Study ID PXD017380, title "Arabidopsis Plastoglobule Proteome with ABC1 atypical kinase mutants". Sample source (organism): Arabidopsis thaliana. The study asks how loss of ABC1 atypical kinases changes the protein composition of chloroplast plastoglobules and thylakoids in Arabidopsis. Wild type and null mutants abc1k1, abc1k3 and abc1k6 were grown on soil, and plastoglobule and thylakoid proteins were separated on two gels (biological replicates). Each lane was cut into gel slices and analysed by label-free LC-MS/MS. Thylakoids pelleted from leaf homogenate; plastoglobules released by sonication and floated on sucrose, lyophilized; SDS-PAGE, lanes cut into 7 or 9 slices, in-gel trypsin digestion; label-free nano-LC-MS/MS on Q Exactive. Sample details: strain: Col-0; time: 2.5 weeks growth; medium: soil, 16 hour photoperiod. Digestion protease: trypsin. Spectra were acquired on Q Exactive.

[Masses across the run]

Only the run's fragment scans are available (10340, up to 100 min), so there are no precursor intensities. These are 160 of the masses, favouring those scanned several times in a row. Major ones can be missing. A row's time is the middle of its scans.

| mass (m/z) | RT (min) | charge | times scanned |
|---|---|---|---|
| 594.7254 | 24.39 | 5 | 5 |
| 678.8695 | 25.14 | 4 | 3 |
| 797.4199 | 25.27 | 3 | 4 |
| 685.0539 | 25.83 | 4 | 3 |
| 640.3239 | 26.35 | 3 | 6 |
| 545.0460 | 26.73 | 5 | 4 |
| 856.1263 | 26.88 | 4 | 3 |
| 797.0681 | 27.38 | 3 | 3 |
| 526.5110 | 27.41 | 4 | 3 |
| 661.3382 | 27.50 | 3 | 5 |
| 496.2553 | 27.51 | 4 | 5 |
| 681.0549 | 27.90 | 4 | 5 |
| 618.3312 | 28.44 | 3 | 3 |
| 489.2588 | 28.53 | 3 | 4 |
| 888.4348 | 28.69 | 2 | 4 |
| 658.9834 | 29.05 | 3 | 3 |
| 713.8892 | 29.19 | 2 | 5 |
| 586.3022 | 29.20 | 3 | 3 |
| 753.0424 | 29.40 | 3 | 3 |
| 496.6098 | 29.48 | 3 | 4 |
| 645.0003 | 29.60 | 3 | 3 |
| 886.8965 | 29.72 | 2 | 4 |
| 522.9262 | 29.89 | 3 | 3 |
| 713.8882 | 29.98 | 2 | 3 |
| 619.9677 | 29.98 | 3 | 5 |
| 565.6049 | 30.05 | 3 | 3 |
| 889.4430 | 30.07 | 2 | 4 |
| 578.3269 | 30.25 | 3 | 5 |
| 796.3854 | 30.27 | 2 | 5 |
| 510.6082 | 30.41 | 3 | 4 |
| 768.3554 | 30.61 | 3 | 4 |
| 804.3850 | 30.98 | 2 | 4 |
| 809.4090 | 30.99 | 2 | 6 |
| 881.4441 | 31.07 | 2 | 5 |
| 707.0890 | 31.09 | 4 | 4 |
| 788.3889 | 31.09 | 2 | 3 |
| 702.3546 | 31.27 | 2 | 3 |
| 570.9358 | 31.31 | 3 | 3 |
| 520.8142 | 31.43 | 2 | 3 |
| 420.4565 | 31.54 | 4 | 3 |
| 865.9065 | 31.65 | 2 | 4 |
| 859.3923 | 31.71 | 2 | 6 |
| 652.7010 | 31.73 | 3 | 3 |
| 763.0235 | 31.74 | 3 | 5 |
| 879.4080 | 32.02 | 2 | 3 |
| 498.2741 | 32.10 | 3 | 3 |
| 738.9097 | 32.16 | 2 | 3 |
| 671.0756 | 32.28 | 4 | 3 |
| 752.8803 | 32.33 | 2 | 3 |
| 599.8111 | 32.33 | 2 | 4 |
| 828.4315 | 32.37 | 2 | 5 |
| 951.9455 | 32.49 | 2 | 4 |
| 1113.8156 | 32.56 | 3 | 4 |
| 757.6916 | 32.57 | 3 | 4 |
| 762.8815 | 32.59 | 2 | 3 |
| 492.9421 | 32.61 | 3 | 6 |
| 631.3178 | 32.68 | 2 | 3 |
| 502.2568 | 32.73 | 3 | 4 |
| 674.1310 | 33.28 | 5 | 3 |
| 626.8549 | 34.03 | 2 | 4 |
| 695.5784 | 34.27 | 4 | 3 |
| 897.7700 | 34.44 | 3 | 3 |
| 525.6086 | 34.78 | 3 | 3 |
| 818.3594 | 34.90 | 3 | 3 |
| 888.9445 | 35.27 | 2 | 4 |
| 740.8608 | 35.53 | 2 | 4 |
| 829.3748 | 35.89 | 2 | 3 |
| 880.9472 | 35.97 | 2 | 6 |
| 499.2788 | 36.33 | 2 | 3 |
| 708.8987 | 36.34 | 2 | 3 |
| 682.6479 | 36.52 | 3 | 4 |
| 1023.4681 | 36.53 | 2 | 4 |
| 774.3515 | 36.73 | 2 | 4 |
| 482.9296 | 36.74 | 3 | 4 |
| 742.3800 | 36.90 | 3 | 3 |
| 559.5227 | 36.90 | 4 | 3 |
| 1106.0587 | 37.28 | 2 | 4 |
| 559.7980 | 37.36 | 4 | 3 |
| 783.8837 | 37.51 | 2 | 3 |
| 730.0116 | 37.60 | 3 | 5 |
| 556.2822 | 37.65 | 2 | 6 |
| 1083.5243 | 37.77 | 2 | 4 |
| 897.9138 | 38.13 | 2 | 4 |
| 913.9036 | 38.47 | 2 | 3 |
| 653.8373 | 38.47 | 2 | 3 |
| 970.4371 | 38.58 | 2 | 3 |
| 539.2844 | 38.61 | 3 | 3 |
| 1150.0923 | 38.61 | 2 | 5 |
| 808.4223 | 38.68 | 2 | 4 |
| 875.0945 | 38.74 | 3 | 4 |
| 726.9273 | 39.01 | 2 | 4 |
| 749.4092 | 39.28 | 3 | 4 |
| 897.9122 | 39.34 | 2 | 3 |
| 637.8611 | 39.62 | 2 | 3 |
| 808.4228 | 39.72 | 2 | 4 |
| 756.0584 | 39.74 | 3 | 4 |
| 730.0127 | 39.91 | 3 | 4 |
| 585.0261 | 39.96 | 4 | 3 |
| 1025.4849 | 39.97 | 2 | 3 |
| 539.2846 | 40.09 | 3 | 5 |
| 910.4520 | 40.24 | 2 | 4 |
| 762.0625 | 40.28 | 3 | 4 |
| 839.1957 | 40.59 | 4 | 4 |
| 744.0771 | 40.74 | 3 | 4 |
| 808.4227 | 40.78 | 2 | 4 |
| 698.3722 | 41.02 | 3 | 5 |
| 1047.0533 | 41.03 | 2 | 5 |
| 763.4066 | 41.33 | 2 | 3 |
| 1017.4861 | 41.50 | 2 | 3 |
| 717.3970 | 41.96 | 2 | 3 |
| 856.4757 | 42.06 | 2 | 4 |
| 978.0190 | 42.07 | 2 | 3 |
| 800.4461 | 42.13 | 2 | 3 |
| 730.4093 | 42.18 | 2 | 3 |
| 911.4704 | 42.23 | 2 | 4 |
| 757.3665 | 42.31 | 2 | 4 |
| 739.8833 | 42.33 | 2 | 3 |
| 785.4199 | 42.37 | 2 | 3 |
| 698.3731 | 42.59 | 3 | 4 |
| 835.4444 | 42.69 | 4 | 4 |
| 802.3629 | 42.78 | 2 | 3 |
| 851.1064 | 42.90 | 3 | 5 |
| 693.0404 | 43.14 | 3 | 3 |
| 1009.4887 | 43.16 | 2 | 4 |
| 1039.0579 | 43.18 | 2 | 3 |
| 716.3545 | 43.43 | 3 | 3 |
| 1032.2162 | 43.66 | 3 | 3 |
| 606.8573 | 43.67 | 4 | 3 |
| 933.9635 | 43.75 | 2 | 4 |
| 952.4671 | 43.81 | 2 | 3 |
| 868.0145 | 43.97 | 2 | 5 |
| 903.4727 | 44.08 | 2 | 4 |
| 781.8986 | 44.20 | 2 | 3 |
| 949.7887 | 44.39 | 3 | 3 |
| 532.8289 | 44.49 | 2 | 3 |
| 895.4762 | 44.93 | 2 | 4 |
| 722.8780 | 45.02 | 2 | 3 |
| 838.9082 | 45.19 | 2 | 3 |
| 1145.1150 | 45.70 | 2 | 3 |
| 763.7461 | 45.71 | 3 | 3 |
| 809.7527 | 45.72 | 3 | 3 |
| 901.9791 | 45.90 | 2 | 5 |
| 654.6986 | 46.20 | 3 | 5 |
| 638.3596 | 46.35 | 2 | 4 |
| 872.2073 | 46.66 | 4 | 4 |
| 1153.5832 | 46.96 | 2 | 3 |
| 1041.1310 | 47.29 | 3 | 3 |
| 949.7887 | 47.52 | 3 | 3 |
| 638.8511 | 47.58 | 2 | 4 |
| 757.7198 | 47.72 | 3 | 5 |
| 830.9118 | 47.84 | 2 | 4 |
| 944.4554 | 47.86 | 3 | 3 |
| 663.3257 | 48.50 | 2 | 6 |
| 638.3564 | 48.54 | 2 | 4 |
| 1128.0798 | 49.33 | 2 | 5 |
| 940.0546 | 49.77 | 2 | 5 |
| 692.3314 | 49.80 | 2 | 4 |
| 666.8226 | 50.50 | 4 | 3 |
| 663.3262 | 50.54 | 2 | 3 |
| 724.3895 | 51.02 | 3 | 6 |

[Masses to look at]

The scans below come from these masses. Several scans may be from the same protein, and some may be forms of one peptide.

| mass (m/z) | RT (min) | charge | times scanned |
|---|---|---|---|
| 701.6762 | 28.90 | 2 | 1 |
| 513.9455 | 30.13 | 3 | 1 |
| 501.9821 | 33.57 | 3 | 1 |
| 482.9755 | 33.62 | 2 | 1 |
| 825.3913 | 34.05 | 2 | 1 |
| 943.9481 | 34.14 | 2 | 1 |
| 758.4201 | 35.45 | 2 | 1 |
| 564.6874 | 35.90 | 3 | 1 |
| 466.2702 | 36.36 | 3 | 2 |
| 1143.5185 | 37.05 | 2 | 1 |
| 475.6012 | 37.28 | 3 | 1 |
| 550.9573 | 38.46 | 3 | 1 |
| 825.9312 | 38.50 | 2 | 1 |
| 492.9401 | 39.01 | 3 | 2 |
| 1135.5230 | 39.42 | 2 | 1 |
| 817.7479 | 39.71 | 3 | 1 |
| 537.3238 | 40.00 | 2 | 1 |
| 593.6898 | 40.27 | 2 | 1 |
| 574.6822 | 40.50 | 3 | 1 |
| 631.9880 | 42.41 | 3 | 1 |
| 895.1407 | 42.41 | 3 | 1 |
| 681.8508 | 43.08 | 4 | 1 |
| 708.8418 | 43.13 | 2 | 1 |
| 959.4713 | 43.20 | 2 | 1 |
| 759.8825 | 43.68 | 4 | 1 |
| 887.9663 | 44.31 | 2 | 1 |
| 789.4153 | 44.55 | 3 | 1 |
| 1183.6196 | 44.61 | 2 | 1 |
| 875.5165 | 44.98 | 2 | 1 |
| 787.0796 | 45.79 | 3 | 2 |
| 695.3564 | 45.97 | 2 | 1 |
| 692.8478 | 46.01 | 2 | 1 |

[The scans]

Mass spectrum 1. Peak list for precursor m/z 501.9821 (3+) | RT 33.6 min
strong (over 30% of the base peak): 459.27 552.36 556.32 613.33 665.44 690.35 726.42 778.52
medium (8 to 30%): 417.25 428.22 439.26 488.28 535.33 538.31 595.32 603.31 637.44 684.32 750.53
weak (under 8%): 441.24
Top hit: IPK[Carbamidomethyl]GVLLIGPPGTGK [20%]; [Carbamidomethyl]-IPKGVLLIGPPGTGK [15%]; something else [65%]
These differ only in where the modification sits.
Protein: ATP-dependent zinc metalloprotease FTSH 2, chloroplastic (FTSH2, O80860), if the peptide is right
Assigned peaks under the best match: 459.27 -> y5 | 556.32 -> y6 | 613.33 -> y7 | 726.42 -> y8 | 552.36 -> b5 | 665.44 -> b6 | 778.52 -> b7 | 441.24 -> y5-H2O | 538.31 -> y6-H2O | 595.32 -> y7-H2O | 535.33 -> b5-NH3 | 637.44 -> a6 | 750.53 -> a7

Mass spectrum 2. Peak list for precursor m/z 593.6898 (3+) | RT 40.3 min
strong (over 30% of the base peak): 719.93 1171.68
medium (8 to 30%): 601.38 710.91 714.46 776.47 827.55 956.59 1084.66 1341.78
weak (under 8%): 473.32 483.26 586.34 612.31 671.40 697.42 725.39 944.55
Top hit: VQLPGLSQELLQK[Carbamidomethyl]LR [70%]; something else [30%]
Protein: ATP-dependent zinc metalloprotease FTSH 2, chloroplastic (FTSH2, O80860) (or a close relative), if the peptide is right
Assigned peaks: 473.32 -> y3 | 601.38 -> y4 | 714.46 -> y5 | 827.55 -> y6 | 956.59 -> y7 | 1084.66 -> y8 | 1171.68 -> y9 | 586.34 -> y9++ | 1341.78 -> y11 | 671.40 -> y11++ | 719.93 -> y12++ | 776.47 -> y13++ | 710.91 -> y12-H2O++

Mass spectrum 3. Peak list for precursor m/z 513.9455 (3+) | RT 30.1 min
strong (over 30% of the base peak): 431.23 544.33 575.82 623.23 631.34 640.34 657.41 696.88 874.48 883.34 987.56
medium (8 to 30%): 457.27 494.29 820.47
Top hit: FLEYLDKDRVNK [90%]
Protein: ATP-dependent zinc metalloprotease FTSH 2, chloroplastic (FTSH2, O80860)
Assigned peaks: 874.48 -> y7 | 987.56 -> y8 | 494.29 -> y8++ | 575.82 -> y9++ | 696.88 -> y11++ | 640.34 -> b10++ | 631.34 -> b10-H2O++

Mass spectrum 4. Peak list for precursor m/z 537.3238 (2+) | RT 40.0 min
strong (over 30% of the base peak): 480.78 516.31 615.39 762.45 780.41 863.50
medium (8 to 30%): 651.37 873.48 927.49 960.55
Top hit: LPTFVLIDR [99%]
Protein: Vacuolar-sorting receptor 1 (VSR1, P93026)
Assigned peaks: 516.31 -> y4 | 615.39 -> y5 | 762.45 -> y6 | 863.50 -> y7 | 960.55 -> y8 | 480.78 -> y8++

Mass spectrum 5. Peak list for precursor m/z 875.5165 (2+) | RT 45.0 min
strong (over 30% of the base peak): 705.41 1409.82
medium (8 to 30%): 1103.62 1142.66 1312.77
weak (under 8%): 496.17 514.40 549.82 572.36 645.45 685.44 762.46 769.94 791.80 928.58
Top hit: VQLPGLSQELLQK[Formyl]LR [35%]; something else [65%]
Protein: ATP-dependent zinc metalloprotease FTSH 2, chloroplastic (FTSH2, O80860) (or a close relative), if the peptide is right
Assigned peaks: 572.36 -> y4 | 685.44 -> y5 | 1142.66 -> y9 | 1312.77 -> y11 | 1409.82 -> y12 | 705.41 -> y12++

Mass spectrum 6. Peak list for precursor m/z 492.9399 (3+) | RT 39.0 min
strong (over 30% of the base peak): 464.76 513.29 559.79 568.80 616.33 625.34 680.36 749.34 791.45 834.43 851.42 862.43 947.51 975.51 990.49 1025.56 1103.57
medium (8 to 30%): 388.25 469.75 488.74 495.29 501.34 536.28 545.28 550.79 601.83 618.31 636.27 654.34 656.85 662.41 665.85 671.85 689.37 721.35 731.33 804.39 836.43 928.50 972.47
Top hit: VQLPGLSQELLQK with an aluminium ion in place of three protons (+23.958 Da); the site is not settled [90%]
Protein: ATP-dependent zinc metalloprotease FTSH 2, chloroplastic (FTSH2, O80860) (or a close relative)
Assigned peaks: 388.25 -> y3 | 501.34 -> y4 | 654.34 -> y5 | 568.80 -> y10++ | 625.34 -> y11++ | 689.37 -> y12++ | 495.29 -> b5 | 851.42 -> y7-H2O | 559.79 -> y10-H2O++ | 616.33 -> y11-H2O++ | 680.36 -> y12-H2O++

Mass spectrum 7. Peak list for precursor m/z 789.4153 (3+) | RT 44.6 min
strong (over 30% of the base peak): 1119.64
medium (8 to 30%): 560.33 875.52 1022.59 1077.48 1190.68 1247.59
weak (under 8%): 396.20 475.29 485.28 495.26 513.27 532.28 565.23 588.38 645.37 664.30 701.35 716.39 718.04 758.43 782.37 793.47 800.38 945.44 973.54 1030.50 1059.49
Top hit: EGVAGVADTYNVAPFSSILLQSK [90%]
Protein: Isoamylase 3, chloroplastic (ISA3, Q9M0S5)
Assigned peaks: 475.29 -> y4 | 588.38 -> y5 | 875.52 -> y8 | 1022.59 -> y9 | 1119.64 -> y10 | 560.33 -> y10++ | 1190.68 -> y11 | 513.27 -> b6 | 800.38 -> b9 | 1077.48 -> b11 | 1247.59 -> b13 | 495.26 -> b6-H2O | 782.37 -> b9-H2O | 945.44 -> b10-H2O | 1059.49 -> b11-H2O | 485.28 -> a6 | 532.28 -> internal PFSSI | 645.37 -> internal PFSSIL

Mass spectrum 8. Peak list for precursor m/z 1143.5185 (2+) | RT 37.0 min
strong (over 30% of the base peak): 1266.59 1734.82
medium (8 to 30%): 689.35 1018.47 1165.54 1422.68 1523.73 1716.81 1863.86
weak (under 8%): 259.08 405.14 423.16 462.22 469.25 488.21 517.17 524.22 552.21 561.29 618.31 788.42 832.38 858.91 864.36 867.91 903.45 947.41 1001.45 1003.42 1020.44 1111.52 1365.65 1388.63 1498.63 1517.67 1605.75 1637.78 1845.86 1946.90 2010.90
Top hit: FQM[Oxidation]EPNTGVTFDDVAGVDEAK [99%]
Protein: ATP-dependent zinc metalloprotease FTSH 2, chloroplastic (FTSH2, O80860) (or a close relative)
Assigned peaks: 462.22 -> y4 | 561.29 -> y5 | 618.31 -> y6 | 689.35 -> y7 | 788.42 -> y8 | 903.45 -> y9 | 1018.47 -> y10 | 1165.54 -> y11 | 1266.59 -> y12 | 1365.65 -> y13 | 1422.68 -> y14 | 1523.73 -> y15 | 1637.78 -> y16 | 1734.82 -> y17 | 867.91 -> y17++ | 1863.86 -> y18 | 2010.90 -> y19 | 552.21 -> b4 | 864.36 -> b7 | 1498.63 -> b13 | 1001.45 -> y10-NH3 | 1716.81 -> y17-H2O | 858.91 -> y17-H2O++ | 1845.86 -> y18-H2O | 1946.90 -> y19-CH4SO | 488.21 -> b4-CH4SO | 1003.42 -> b9-NH3 | 524.22 -> a4 | 1111.52 -> precursor-CH4SO++

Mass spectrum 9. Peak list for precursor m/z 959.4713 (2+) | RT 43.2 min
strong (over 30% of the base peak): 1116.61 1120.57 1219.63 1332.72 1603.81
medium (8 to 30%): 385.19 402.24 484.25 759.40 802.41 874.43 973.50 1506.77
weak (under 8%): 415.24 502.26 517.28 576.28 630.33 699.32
Top hit: ENAPC[Propionamide]IVFVDEIDAVGR [90%]
Protein: ATP-dependent zinc metalloprotease FTSH 2, chloroplastic (FTSH2, O80860) (or a close relative)
Assigned peaks: 402.24 -> y4 | 517.28 -> y5 | 759.40 -> y7 | 874.43 -> y8 | 973.50 -> y9 | 1120.57 -> y10 | 1219.63 -> y11 | 1332.72 -> y12 | 1506.77 -> y13 | 1603.81 -> y14 | 802.41 -> y14++ | 699.32 -> b6

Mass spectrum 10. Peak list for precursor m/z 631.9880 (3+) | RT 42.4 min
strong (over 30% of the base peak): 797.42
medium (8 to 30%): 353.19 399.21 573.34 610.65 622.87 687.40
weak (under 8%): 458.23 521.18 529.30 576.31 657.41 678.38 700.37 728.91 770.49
Top hit: [Gln->pyro-Glu]-QDFM[Oxidation]EVVEFLKKPER [90%]
Protein: ATP-dependent zinc metalloprotease FTSH 2, chloroplastic (FTSH2, O80860) (or a close relative)
Assigned peaks: 657.41 -> y5 | 770.49 -> y6 | 573.34 -> y9++ | 622.87 -> y10++ | 687.40 -> y11++ | 521.18 -> b4 | 678.38 -> y11-H2O++ | 610.65 -> precursor-CH4SO+++

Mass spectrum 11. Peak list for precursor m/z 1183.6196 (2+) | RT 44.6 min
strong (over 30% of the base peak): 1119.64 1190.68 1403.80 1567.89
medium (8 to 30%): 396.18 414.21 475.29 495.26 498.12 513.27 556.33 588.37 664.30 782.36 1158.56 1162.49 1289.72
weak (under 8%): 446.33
The same neutral mass as scan 7, at another charge and at about the same time. Recurring here: that scan's b6, y4, y5, y10 and y11.
Top hit: EGVAGVADTYNVAPFSSILLQSK [90%]
Protein: Isoamylase 3, chloroplastic (ISA3, Q9M0S5)
Assigned peaks: 475.29 -> y4 | 588.37 -> y5 | 1119.64 -> y10 | 1190.68 -> y11 | 1403.80 -> y13 | 513.27 -> b6 | 495.26 -> b6-H2O | 782.36 -> b9-H2O | 1158.56 -> b12-H2O

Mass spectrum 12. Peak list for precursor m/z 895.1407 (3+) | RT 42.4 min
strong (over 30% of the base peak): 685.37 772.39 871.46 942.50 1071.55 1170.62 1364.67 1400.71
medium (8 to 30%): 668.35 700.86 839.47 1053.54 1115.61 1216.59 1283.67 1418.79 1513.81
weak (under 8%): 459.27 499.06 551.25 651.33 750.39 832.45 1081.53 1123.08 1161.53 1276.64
Top hit: VNKVDLYEN[Ammonia-loss]GTIAIVEAVSPELGNR [25%]; VN[Ammonia-loss]KVDLYENGTIAIVEAVSPELGNR [10%]; something else [65%]
These differ only in where the modification sits.
Protein: ATP-dependent zinc metalloprotease FTSH 2, chloroplastic (FTSH2, O80860), if the peptide is right
Assigned peaks under the best match: 459.27 -> y4 | 685.37 -> y6 | 772.39 -> y7 | 871.46 -> y8 | 942.50 -> y9 | 1071.55 -> y10 | 1170.62 -> y11 | 832.45 -> b7 | 1216.59 -> b11 | 1400.71 -> b13 | 700.86 -> b13++ | 1513.81 -> b14 | 1053.54 -> y10-H2O

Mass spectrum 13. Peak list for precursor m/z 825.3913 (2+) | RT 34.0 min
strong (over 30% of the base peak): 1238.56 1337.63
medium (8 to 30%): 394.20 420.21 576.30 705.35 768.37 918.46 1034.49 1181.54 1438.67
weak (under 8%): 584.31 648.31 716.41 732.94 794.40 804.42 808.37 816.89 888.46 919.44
Top hit: NPTVGFDDVEGVDSAK [99%]
Protein: Probable inactive ATP-dependent zinc metalloprotease FTSHI 3, chloroplastic (FTSHI3, Q9M895)
Assigned peaks: 420.21 -> y4 | 576.30 -> y6 | 705.35 -> y7 | 804.42 -> y8 | 919.44 -> y9 | 1181.54 -> y11 | 1238.56 -> y12 | 1337.63 -> y13 | 1438.67 -> y14 | 768.37 -> y15++

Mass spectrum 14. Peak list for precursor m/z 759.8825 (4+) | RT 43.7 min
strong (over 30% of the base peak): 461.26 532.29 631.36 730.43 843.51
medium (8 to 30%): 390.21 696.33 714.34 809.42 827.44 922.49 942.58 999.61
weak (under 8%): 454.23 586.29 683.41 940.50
Top hit: EQTLNQLLTEM[Oxidation]DGFEGNTGVIVVAATNR [90%]
Protein: ATP-dependent zinc metalloprotease FTSH 2, chloroplastic (FTSH2, O80860) (or a close relative)
Assigned peaks: 390.21 -> y3 | 461.26 -> y4 | 532.29 -> y5 | 631.36 -> y6 | 730.43 -> y7 | 843.51 -> y8 | 942.58 -> y9 | 999.61 -> y10 | 586.29 -> b5 | 714.34 -> b6 | 827.44 -> b7 | 940.50 -> b8 | 454.23 -> b4-H2O | 696.33 -> b6-H2O | 809.42 -> b7-H2O

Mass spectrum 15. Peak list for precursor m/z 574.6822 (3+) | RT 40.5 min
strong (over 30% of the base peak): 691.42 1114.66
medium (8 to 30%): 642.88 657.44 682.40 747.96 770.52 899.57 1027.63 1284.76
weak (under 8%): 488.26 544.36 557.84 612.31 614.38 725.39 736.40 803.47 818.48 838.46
Against scan 6, the neutral mass is about 245.23 Da heavier. Shifted by that mass, divided by the ion's charge: scan 6's y5 to 899.57 (y7 here), y10++ to 691.42 (y12++ here), y11++ to 747.96 (y13++ here).
Top hit: VQLPGLSQELLQKLR [99%]
Protein: ATP-dependent zinc metalloprotease FTSH 2, chloroplastic (FTSH2, O80860) (or a close relative)
Assigned peaks: 544.36 -> y4 | 657.44 -> y5 | 770.52 -> y6 | 899.57 -> y7 | 1027.63 -> y8 | 1114.66 -> y9 | 557.84 -> y9++ | 614.38 -> y10++ | 1284.76 -> y11 | 642.88 -> y11++ | 691.42 -> y12++ | 747.96 -> y13++ | 682.40 -> y12-H2O++ | 803.47 -> y14-NH3++

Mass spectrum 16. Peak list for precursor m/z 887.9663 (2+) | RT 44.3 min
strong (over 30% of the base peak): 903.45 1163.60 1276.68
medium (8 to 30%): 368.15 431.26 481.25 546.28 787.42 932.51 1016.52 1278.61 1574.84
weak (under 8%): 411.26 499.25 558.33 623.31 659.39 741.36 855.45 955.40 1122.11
Top hit: NSPSIIFIDELDAVGGK [90%]
Protein: Probable inactive ATP-dependent zinc metalloprotease FTSHI 3, chloroplastic (FTSHI3, Q9M895)
Assigned peaks: 431.26 -> y5 | 546.28 -> y6 | 903.45 -> y9 | 1016.52 -> y10 | 1163.60 -> y11 | 1276.68 -> y12 | 787.42 -> y15++ | 499.25 -> b5 | 481.25 -> b5-H2O | 855.45 -> b8-NH3 | 411.26 -> internal PSII | 558.33 -> internal PSIIF

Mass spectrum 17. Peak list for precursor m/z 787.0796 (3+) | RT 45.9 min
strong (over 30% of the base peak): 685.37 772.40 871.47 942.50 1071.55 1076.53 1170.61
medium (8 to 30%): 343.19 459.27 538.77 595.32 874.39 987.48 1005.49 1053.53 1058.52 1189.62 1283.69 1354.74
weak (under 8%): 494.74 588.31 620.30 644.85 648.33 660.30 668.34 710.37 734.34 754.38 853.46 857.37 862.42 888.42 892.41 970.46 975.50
Top hit: VDLYENGTIAIVEAVSPELGNR [99%]
Protein: ATP-dependent zinc metalloprotease FTSH 2, chloroplastic (FTSH2, O80860) (or a close relative)
Assigned peaks: 459.27 -> y4 | 588.31 -> y5 | 685.37 -> y6 | 343.19 -> y6++ | 772.40 -> y7 | 871.47 -> y8 | 942.50 -> y9 | 1071.55 -> y10 | 1170.61 -> y11 | 1283.69 -> y12 | 1354.74 -> y13 | 620.30 -> b5 | 734.34 -> b6 | 892.41 -> b8 | 1005.49 -> b9 | 1076.53 -> b10 | 1189.62 -> b11 | 668.34 -> y6-NH3 | 754.38 -> y7-H2O | 853.46 -> y8-H2O | 1053.53 -> y10-H2O | 874.39 -> b8-H2O | 987.48 -> b9-H2O | 1058.52 -> b10-H2O

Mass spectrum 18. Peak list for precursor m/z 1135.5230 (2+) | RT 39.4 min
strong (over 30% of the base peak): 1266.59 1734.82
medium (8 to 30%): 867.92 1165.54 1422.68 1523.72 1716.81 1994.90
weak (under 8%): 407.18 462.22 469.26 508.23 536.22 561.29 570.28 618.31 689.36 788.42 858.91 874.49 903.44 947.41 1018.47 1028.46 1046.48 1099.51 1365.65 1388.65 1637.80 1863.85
Relative to scan 8, this peptide measures about 15.99 Da lighter. Recurring here: scan 8's y11, y12, y13, y14, y15, y17, y17++ and y18. Shifted by that mass: that scan's b4 to 536.22, y19 to 1994.90.
Top hit: FQMEPNTGVTFDDVAGVDEAK [99%]
Protein: ATP-dependent zinc metalloprotease FTSH 2, chloroplastic (FTSH2, O80860) (or a close relative)
Assigned peaks: 462.22 -> y4 | 561.29 -> y5 | 618.31 -> y6 | 689.36 -> y7 | 788.42 -> y8 | 903.44 -> y9 | 1018.47 -> y10 | 1165.54 -> y11 | 1266.59 -> y12 | 1365.65 -> y13 | 1422.68 -> y14 | 1523.72 -> y15 | 1734.82 -> y17 | 867.92 -> y17++ | 1863.85 -> y18 | 1994.90 -> y19 | 407.18 -> b3 | 536.22 -> b4 | 1716.81 -> y17-H2O | 858.91 -> y17-H2O++

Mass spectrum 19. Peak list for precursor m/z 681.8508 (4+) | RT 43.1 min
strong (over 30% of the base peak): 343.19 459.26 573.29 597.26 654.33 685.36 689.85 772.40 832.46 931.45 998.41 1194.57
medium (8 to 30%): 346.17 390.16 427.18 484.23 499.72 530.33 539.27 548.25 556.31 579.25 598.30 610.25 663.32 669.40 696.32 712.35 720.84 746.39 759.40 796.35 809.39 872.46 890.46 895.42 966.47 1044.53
Top hit: no reliable match

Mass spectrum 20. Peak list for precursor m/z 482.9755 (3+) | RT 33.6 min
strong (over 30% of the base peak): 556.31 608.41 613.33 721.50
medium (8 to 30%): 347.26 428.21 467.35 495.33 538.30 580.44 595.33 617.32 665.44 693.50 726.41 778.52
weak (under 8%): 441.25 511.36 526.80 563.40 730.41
Top hit: IPKGVLLIGPPGTGK [90%]
Protein: ATP-dependent zinc metalloprotease FTSH 2, chloroplastic (FTSH2, O80860)
Assigned peaks: 556.31 -> y6 | 613.33 -> y7 | 726.41 -> y8 | 495.33 -> b5 | 608.41 -> b6 | 721.50 -> b7 | 441.25 -> y5-H2O | 538.30 -> y6-H2O | 595.33 -> y7-H2O | 693.50 -> a7

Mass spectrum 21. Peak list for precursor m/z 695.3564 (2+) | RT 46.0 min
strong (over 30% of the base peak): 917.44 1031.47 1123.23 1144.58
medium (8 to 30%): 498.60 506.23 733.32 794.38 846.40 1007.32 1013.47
Top hit: TPGFSGADLANLLN [90%]
Protein: ATP-dependent zinc metalloprotease FTSH 2, chloroplastic (FTSH2, O80860) (or a close relative)
Assigned peaks: 733.32 -> b8 | 846.40 -> b9 | 917.44 -> b10 | 1031.47 -> b11 | 1013.47 -> b11-H2O

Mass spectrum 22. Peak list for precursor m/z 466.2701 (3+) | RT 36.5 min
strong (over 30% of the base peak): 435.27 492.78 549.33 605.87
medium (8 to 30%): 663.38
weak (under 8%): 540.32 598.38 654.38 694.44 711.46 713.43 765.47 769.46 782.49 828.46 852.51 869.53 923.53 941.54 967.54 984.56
Top hit: ADILDSALLRPGR [99%]
Protein: ATP-dependent zinc metalloprotease FTSH 2, chloroplastic (FTSH2, O80860) (or a close relative)
Assigned peaks: 598.38 -> y5 | 711.46 -> y6 | 782.49 -> y7 | 869.53 -> y8 | 435.27 -> y8++ | 984.56 -> y9 | 492.78 -> y9++ | 549.33 -> y10++ | 605.87 -> y11++ | 663.38 -> y12++ | 694.44 -> y6-NH3 | 765.47 -> y7-NH3 | 852.51 -> y8-NH3 | 967.54 -> y9-NH3 | 540.32 -> y10-H2O++ | 654.38 -> y12-H2O++

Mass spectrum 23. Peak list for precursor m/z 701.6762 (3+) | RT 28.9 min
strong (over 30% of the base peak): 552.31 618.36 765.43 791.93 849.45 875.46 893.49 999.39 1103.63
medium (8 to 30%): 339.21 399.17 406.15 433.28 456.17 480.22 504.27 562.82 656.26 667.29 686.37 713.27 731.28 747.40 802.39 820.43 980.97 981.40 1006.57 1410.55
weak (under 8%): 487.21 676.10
Top hit: SGGGM[Oxidation]GGPGGPGNPLQFGQSKAK at M+1 [90%]
Protein: ATP-dependent zinc metalloprotease FTSH 2, chloroplastic (FTSH2, O80860)
Assigned peaks: 433.28 -> y4 | 618.36 -> y6 | 765.43 -> y7 | 893.49 -> y8 | 1006.57 -> y9 | 1103.63 -> y10 | 552.31 -> y10++ | 686.37 -> y13++ | 791.93 -> y16++ | 820.43 -> y17++ | 731.28 -> b10 | 999.39 -> b13 | 875.46 -> y8-H2O | 713.27 -> b10-H2O | 981.40 -> b13-H2O | 339.21 -> internal PLQ | 480.22 -> internal PGGPGN

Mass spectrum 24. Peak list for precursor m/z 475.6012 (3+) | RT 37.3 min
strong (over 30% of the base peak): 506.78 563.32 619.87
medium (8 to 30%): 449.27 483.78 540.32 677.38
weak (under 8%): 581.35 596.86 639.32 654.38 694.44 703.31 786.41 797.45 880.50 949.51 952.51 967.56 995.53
Top hit: ADILDS[Formyl]ALLRPGR [40%]; something else [60%]
Protein: ATP-dependent zinc metalloprotease FTSH 2, chloroplastic (FTSH2, O80860) (or a close relative), if the peptide is right
Assigned peaks: 449.27 -> y8++ | 506.78 -> y9++ | 563.32 -> y10++ | 619.87 -> y11++ | 677.38 -> y12++ | 581.35 -> y5-NH3 | 694.44 -> y6-NH3 | 880.50 -> y8-NH3 | 995.53 -> y9-NH3

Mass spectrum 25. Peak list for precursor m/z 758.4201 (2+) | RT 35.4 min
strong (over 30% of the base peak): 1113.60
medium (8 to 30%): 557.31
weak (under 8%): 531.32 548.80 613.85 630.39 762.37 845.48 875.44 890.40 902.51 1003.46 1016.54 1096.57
Top hit: AAFLPNGSQVIVSGR [99%]
Protein: U3 small nucleolar RNA-associated protein 18 homolog (At5g14050, Q9FMU5)
Assigned peaks: 531.32 -> y5 | 630.39 -> y6 | 845.48 -> y8 | 902.51 -> y9 | 1016.54 -> y10 | 1113.60 -> y11 | 557.31 -> y11++ | 613.85 -> y12++ | 1096.57 -> y11-NH3 | 548.80 -> y11-NH3++

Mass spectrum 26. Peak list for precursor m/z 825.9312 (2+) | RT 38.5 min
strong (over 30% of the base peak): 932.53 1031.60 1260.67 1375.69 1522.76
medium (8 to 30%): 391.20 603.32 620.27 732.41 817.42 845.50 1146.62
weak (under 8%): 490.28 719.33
Top hit: KFDNDVSLEIIAMR [99%]
Protein: ATP-dependent zinc metalloprotease FTSH 2, chloroplastic (FTSH2, O80860)
Assigned peaks: 490.28 -> y4 | 732.41 -> y6 | 845.50 -> y7 | 932.53 -> y8 | 1031.60 -> y9 | 1146.62 -> y10 | 1260.67 -> y11 | 1375.69 -> y12 | 1522.76 -> y13 | 391.20 -> b3 | 620.27 -> b5 | 719.33 -> b6 | 817.42 -> precursor-NH3++

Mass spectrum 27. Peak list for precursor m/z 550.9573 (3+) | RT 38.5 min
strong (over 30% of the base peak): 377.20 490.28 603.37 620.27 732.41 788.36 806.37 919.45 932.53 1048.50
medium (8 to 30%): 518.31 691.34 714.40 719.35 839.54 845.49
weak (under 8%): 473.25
Same neutral mass as scan 26, in a different charge state and at about the same time. Recurring here: scan 26's b5, b6, y4, y6, y7 and y8.
Top hit: KFDNDVSLEIIAMR [99%]
Protein: ATP-dependent zinc metalloprotease FTSH 2, chloroplastic (FTSH2, O80860)
Assigned peaks: 377.20 -> y3 | 490.28 -> y4 | 603.37 -> y5 | 732.41 -> y6 | 845.49 -> y7 | 932.53 -> y8 | 620.27 -> b5 | 719.35 -> b6 | 806.37 -> b7 | 919.45 -> b8 | 1048.50 -> b9 | 473.25 -> y4-NH3 | 714.40 -> y6-H2O | 788.36 -> b7-H2O | 691.34 -> a6

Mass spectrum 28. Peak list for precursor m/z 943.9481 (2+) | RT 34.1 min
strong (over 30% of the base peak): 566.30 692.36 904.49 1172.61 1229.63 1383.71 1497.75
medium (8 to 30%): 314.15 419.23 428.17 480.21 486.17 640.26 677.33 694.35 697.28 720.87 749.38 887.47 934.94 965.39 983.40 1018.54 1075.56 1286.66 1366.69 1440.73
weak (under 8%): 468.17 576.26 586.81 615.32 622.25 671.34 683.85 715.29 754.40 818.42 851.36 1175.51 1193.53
Top hit: SGGGMGGPGGPGNPLQFGQSK [99%]
Protein: ATP-dependent zinc metalloprotease FTSH 2, chloroplastic (FTSH2, O80860)
Assigned peaks: 419.23 -> y4 | 566.30 -> y5 | 694.35 -> y6 | 904.49 -> y8 | 1018.54 -> y9 | 1075.56 -> y10 | 1172.61 -> y11 | 586.81 -> y11++ | 1229.63 -> y12 | 615.32 -> y12++ | 1286.66 -> y13 | 1383.71 -> y14 | 692.36 -> y14++ | 1440.73 -> y15 | 720.87 -> y15++ | 1497.75 -> y16 | 749.38 -> y16++ | 715.29 -> b10 | 983.40 -> b13 | 1193.53 -> b15 | 677.33 -> y6-NH3 | 887.47 -> y8-NH3 | 1366.69 -> y14-NH3 | 683.85 -> y14-NH3++ | 486.17 -> b7-H2O | 640.26 -> b9-H2O | 697.28 -> b10-H2O | 851.36 -> b12-H2O | 965.39 -> b13-H2O | 934.94 -> precursor-H2O++

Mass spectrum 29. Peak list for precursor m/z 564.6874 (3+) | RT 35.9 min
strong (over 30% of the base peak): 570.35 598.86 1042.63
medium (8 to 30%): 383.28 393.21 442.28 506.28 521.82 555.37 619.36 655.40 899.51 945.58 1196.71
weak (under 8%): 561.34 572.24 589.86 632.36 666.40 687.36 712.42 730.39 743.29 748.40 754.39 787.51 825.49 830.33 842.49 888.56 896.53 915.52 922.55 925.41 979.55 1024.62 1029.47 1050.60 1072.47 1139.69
Top hit: GVLLIGPPGTGK[Carbamidomethyl]TLLAK [35%]; something else [65%]
Protein: ATP-dependent zinc metalloprotease FTSH 2, chloroplastic (FTSH2, O80860), if the peptide is right
Assigned peaks: 787.51 -> y7 | 888.56 -> y8 | 945.58 -> y9 | 1042.63 -> y10 | 521.82 -> y10++ | 1139.69 -> y11 | 570.35 -> y11++ | 1196.71 -> y12 | 598.86 -> y12++ | 655.40 -> y13++ | 1024.62 -> y10-H2O | 561.34 -> y11-H2O++ | 589.86 -> y12-H2O++

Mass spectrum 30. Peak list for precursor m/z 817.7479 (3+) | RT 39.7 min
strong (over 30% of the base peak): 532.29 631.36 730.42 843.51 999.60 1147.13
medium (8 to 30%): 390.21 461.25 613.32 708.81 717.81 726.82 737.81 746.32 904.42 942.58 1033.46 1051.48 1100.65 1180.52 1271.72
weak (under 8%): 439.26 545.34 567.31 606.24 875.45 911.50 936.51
Relative to scan 14, this peptide measures about 585.28 Da lighter. Shared peaks include scan 14's y3, y4, y5, y6, y7, y8, y9 and y10.
Top hit: QLLTEM[Oxidation]DGFEGNTGVIVVAATNR [99%]
Protein: ATP-dependent zinc metalloprotease FTSH 2, chloroplastic (FTSH2, O80860) (or a close relative)
Assigned peaks: 390.21 -> y3 | 461.25 -> y4 | 532.29 -> y5 | 631.36 -> y6 | 730.42 -> y7 | 843.51 -> y8 | 942.58 -> y9 | 999.60 -> y10 | 1100.65 -> y11 | 1271.72 -> y13 | 904.42 -> b8 | 1051.48 -> b9 | 1180.52 -> b10 | 439.26 -> b4-NH3 | 567.31 -> b5-H2O | 1033.46 -> b9-H2O

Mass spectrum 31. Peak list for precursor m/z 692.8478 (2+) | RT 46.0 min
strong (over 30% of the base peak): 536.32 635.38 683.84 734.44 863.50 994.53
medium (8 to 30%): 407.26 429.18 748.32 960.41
Top hit: QDFMEVVEFLK [99%]
Protein: ATP-dependent zinc metalloprotease FTSH 2, chloroplastic (FTSH2, O80860) (or a close relative)
Assigned peaks: 407.26 -> y3 | 536.32 -> y4 | 635.38 -> y5 | 734.44 -> y6 | 863.50 -> y7 | 994.53 -> y8 | 960.41 -> b8-H2O | 683.84 -> precursor-H2O++

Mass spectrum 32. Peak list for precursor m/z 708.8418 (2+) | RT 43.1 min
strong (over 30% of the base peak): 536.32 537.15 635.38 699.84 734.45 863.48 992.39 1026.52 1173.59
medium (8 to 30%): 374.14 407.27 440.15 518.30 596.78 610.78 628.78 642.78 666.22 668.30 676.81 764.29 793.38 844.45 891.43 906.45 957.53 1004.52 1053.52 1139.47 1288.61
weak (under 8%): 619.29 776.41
Relative to scan 31, this peptide measures about 31.99 Da heavier. Recurring here: that scan's y3, y5, y6 and y7. Shifted by that mass: that scan's y8 to 1026.52.
Top hit: QDFM[Dioxidation]EVVEFLK [90%]
Protein: ATP-dependent zinc metalloprotease FTSH 2, chloroplastic (FTSH2, O80860) (or a close relative)
Assigned peaks: 407.27 -> y3 | 635.38 -> y5 | 734.45 -> y6 | 863.48 -> y7 | 1026.52 -> y8 | 1173.59 -> y9 | 1288.61 -> y10 | 518.30 -> y4-H2O | 666.22 -> b5-NH3 | 764.29 -> b6-H2O | 992.39 -> b8-H2O | 1139.47 -> b9-H2O | 699.84 -> precursor-H2O++ | 440.15 -> internal FM[Dioxidation]E

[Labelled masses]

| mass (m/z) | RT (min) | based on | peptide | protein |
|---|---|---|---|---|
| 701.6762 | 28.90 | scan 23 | SGGGM[Oxidation]GGPGGPGNPLQFGQSKAK at M+1 | FTSH2 |
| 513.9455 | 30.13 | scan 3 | FLEYLDKDRVNK | FTSH2 |
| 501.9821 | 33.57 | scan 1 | IPK[Carbamidomethyl]GVLLIGPPGTGK (only a guess) | FTSH2, if the peptide is right |
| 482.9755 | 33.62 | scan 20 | IPKGVLLIGPPGTGK | FTSH2 |
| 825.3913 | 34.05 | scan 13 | NPTVGFDDVEGVDSAK | FTSHI3 |
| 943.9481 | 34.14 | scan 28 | SGGGMGGPGGPGNPLQFGQSK | FTSH2 |
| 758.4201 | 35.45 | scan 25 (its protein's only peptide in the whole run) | AAFLPNGSQVIVSGR | At5g14050 (rests on one peptide) |
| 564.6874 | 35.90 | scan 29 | GVLLIGPPGTGK[Carbamidomethyl]TLLAK (only a guess) | FTSH2, if the peptide is right |
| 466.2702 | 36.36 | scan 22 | ADILDSALLRPGR | FTSH2 (or a close relative) |
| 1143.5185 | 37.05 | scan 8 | FQM[Oxidation]EPNTGVTFDDVAGVDEAK | FTSH2 (or a close relative) |
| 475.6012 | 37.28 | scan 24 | ADILDS[Formyl]ALLRPGR (only a guess) | FTSH2 (or a close relative), if the peptide is right |
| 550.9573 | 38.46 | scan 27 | KFDNDVSLEIIAMR | FTSH2 |
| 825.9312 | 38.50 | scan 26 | KFDNDVSLEIIAMR | FTSH2 |
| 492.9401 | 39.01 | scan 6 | VQLPGLSQELLQK, carrying an aluminium ion in place of three protons (+23.958 Da) at an undetermined site | FTSH2 (or a close relative) |
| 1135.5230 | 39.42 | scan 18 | FQMEPNTGVTFDDVAGVDEAK | FTSH2 (or a close relative) |
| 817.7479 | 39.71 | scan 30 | QLLTEM[Oxidation]DGFEGNTGVIVVAATNR | FTSH2 (or a close relative) |
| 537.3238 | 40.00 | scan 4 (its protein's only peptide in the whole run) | LPTFVLIDR | VSR1 (rests on one peptide) |
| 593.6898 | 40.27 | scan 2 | VQLPGLSQELLQK[Carbamidomethyl]LR (uncertain) | FTSH2 (or a close relative), if the peptide is right |
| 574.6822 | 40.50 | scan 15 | VQLPGLSQELLQKLR | FTSH2 (or a close relative) |
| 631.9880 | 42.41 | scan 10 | [Gln->pyro-Glu]-QDFM[Oxidation]EVVEFLKKPER | FTSH2 (or a close relative) |
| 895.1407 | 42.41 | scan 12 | VNKVDLYEN[Ammonia-loss]GTIAIVEAVSPELGNR (only a guess) | FTSH2, if the peptide is right |
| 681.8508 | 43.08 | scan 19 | unlabelled | - |
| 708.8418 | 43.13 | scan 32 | QDFM[Dioxidation]EVVEFLK | FTSH2 (or a close relative) |
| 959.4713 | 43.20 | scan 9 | ENAPC[Propionamide]IVFVDEIDAVGR | FTSH2 (or a close relative) |
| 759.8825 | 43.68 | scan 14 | EQTLNQLLTEM[Oxidation]DGFEGNTGVIVVAATNR | FTSH2 (or a close relative) |
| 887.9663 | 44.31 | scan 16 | NSPSIIFIDELDAVGGK | FTSHI3 |
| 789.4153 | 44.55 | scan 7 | EGVAGVADTYNVAPFSSILLQSK | ISA3 |
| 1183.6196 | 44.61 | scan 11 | EGVAGVADTYNVAPFSSILLQSK | ISA3 |
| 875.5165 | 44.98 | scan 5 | VQLPGLSQELLQK[Formyl]LR (only a guess) | FTSH2 (or a close relative), if the peptide is right |
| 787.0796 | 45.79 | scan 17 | VDLYENGTIAIVEAVSPELGNR | FTSH2 (or a close relative) |
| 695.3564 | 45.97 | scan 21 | TPGFSGADLANLLN | FTSH2 (or a close relative) |
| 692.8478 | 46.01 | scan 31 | QDFMEVVEFLK | FTSH2 (or a close relative) |

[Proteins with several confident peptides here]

- Scans 3, 6, 8, 9, 10, 14, 15, 17, 18, 20, 21, 22, 23, 26, 27, 28, 30, 31 and 32: 16 peptides of ATP-dependent zinc metalloprotease FTSH 2, chloroplastic (FTSH2, O80860). These scans cover residues 97-130, 136-150, 193-251, 259-273, 317-333, 347-387 and 414-441 of its 695 residues. 11 of the peptides could also come from a close relative. Scans 1, 2, 5, 12, 24 and 29 may belong here too.
- Scans 13 and 16: 2 peptides of Probable inactive ATP-dependent zinc metalloprotease FTSHI 3, chloroplastic (FTSHI3, Q9M895). These scans cover residues 328-343 and 425-441 of its 622 residues.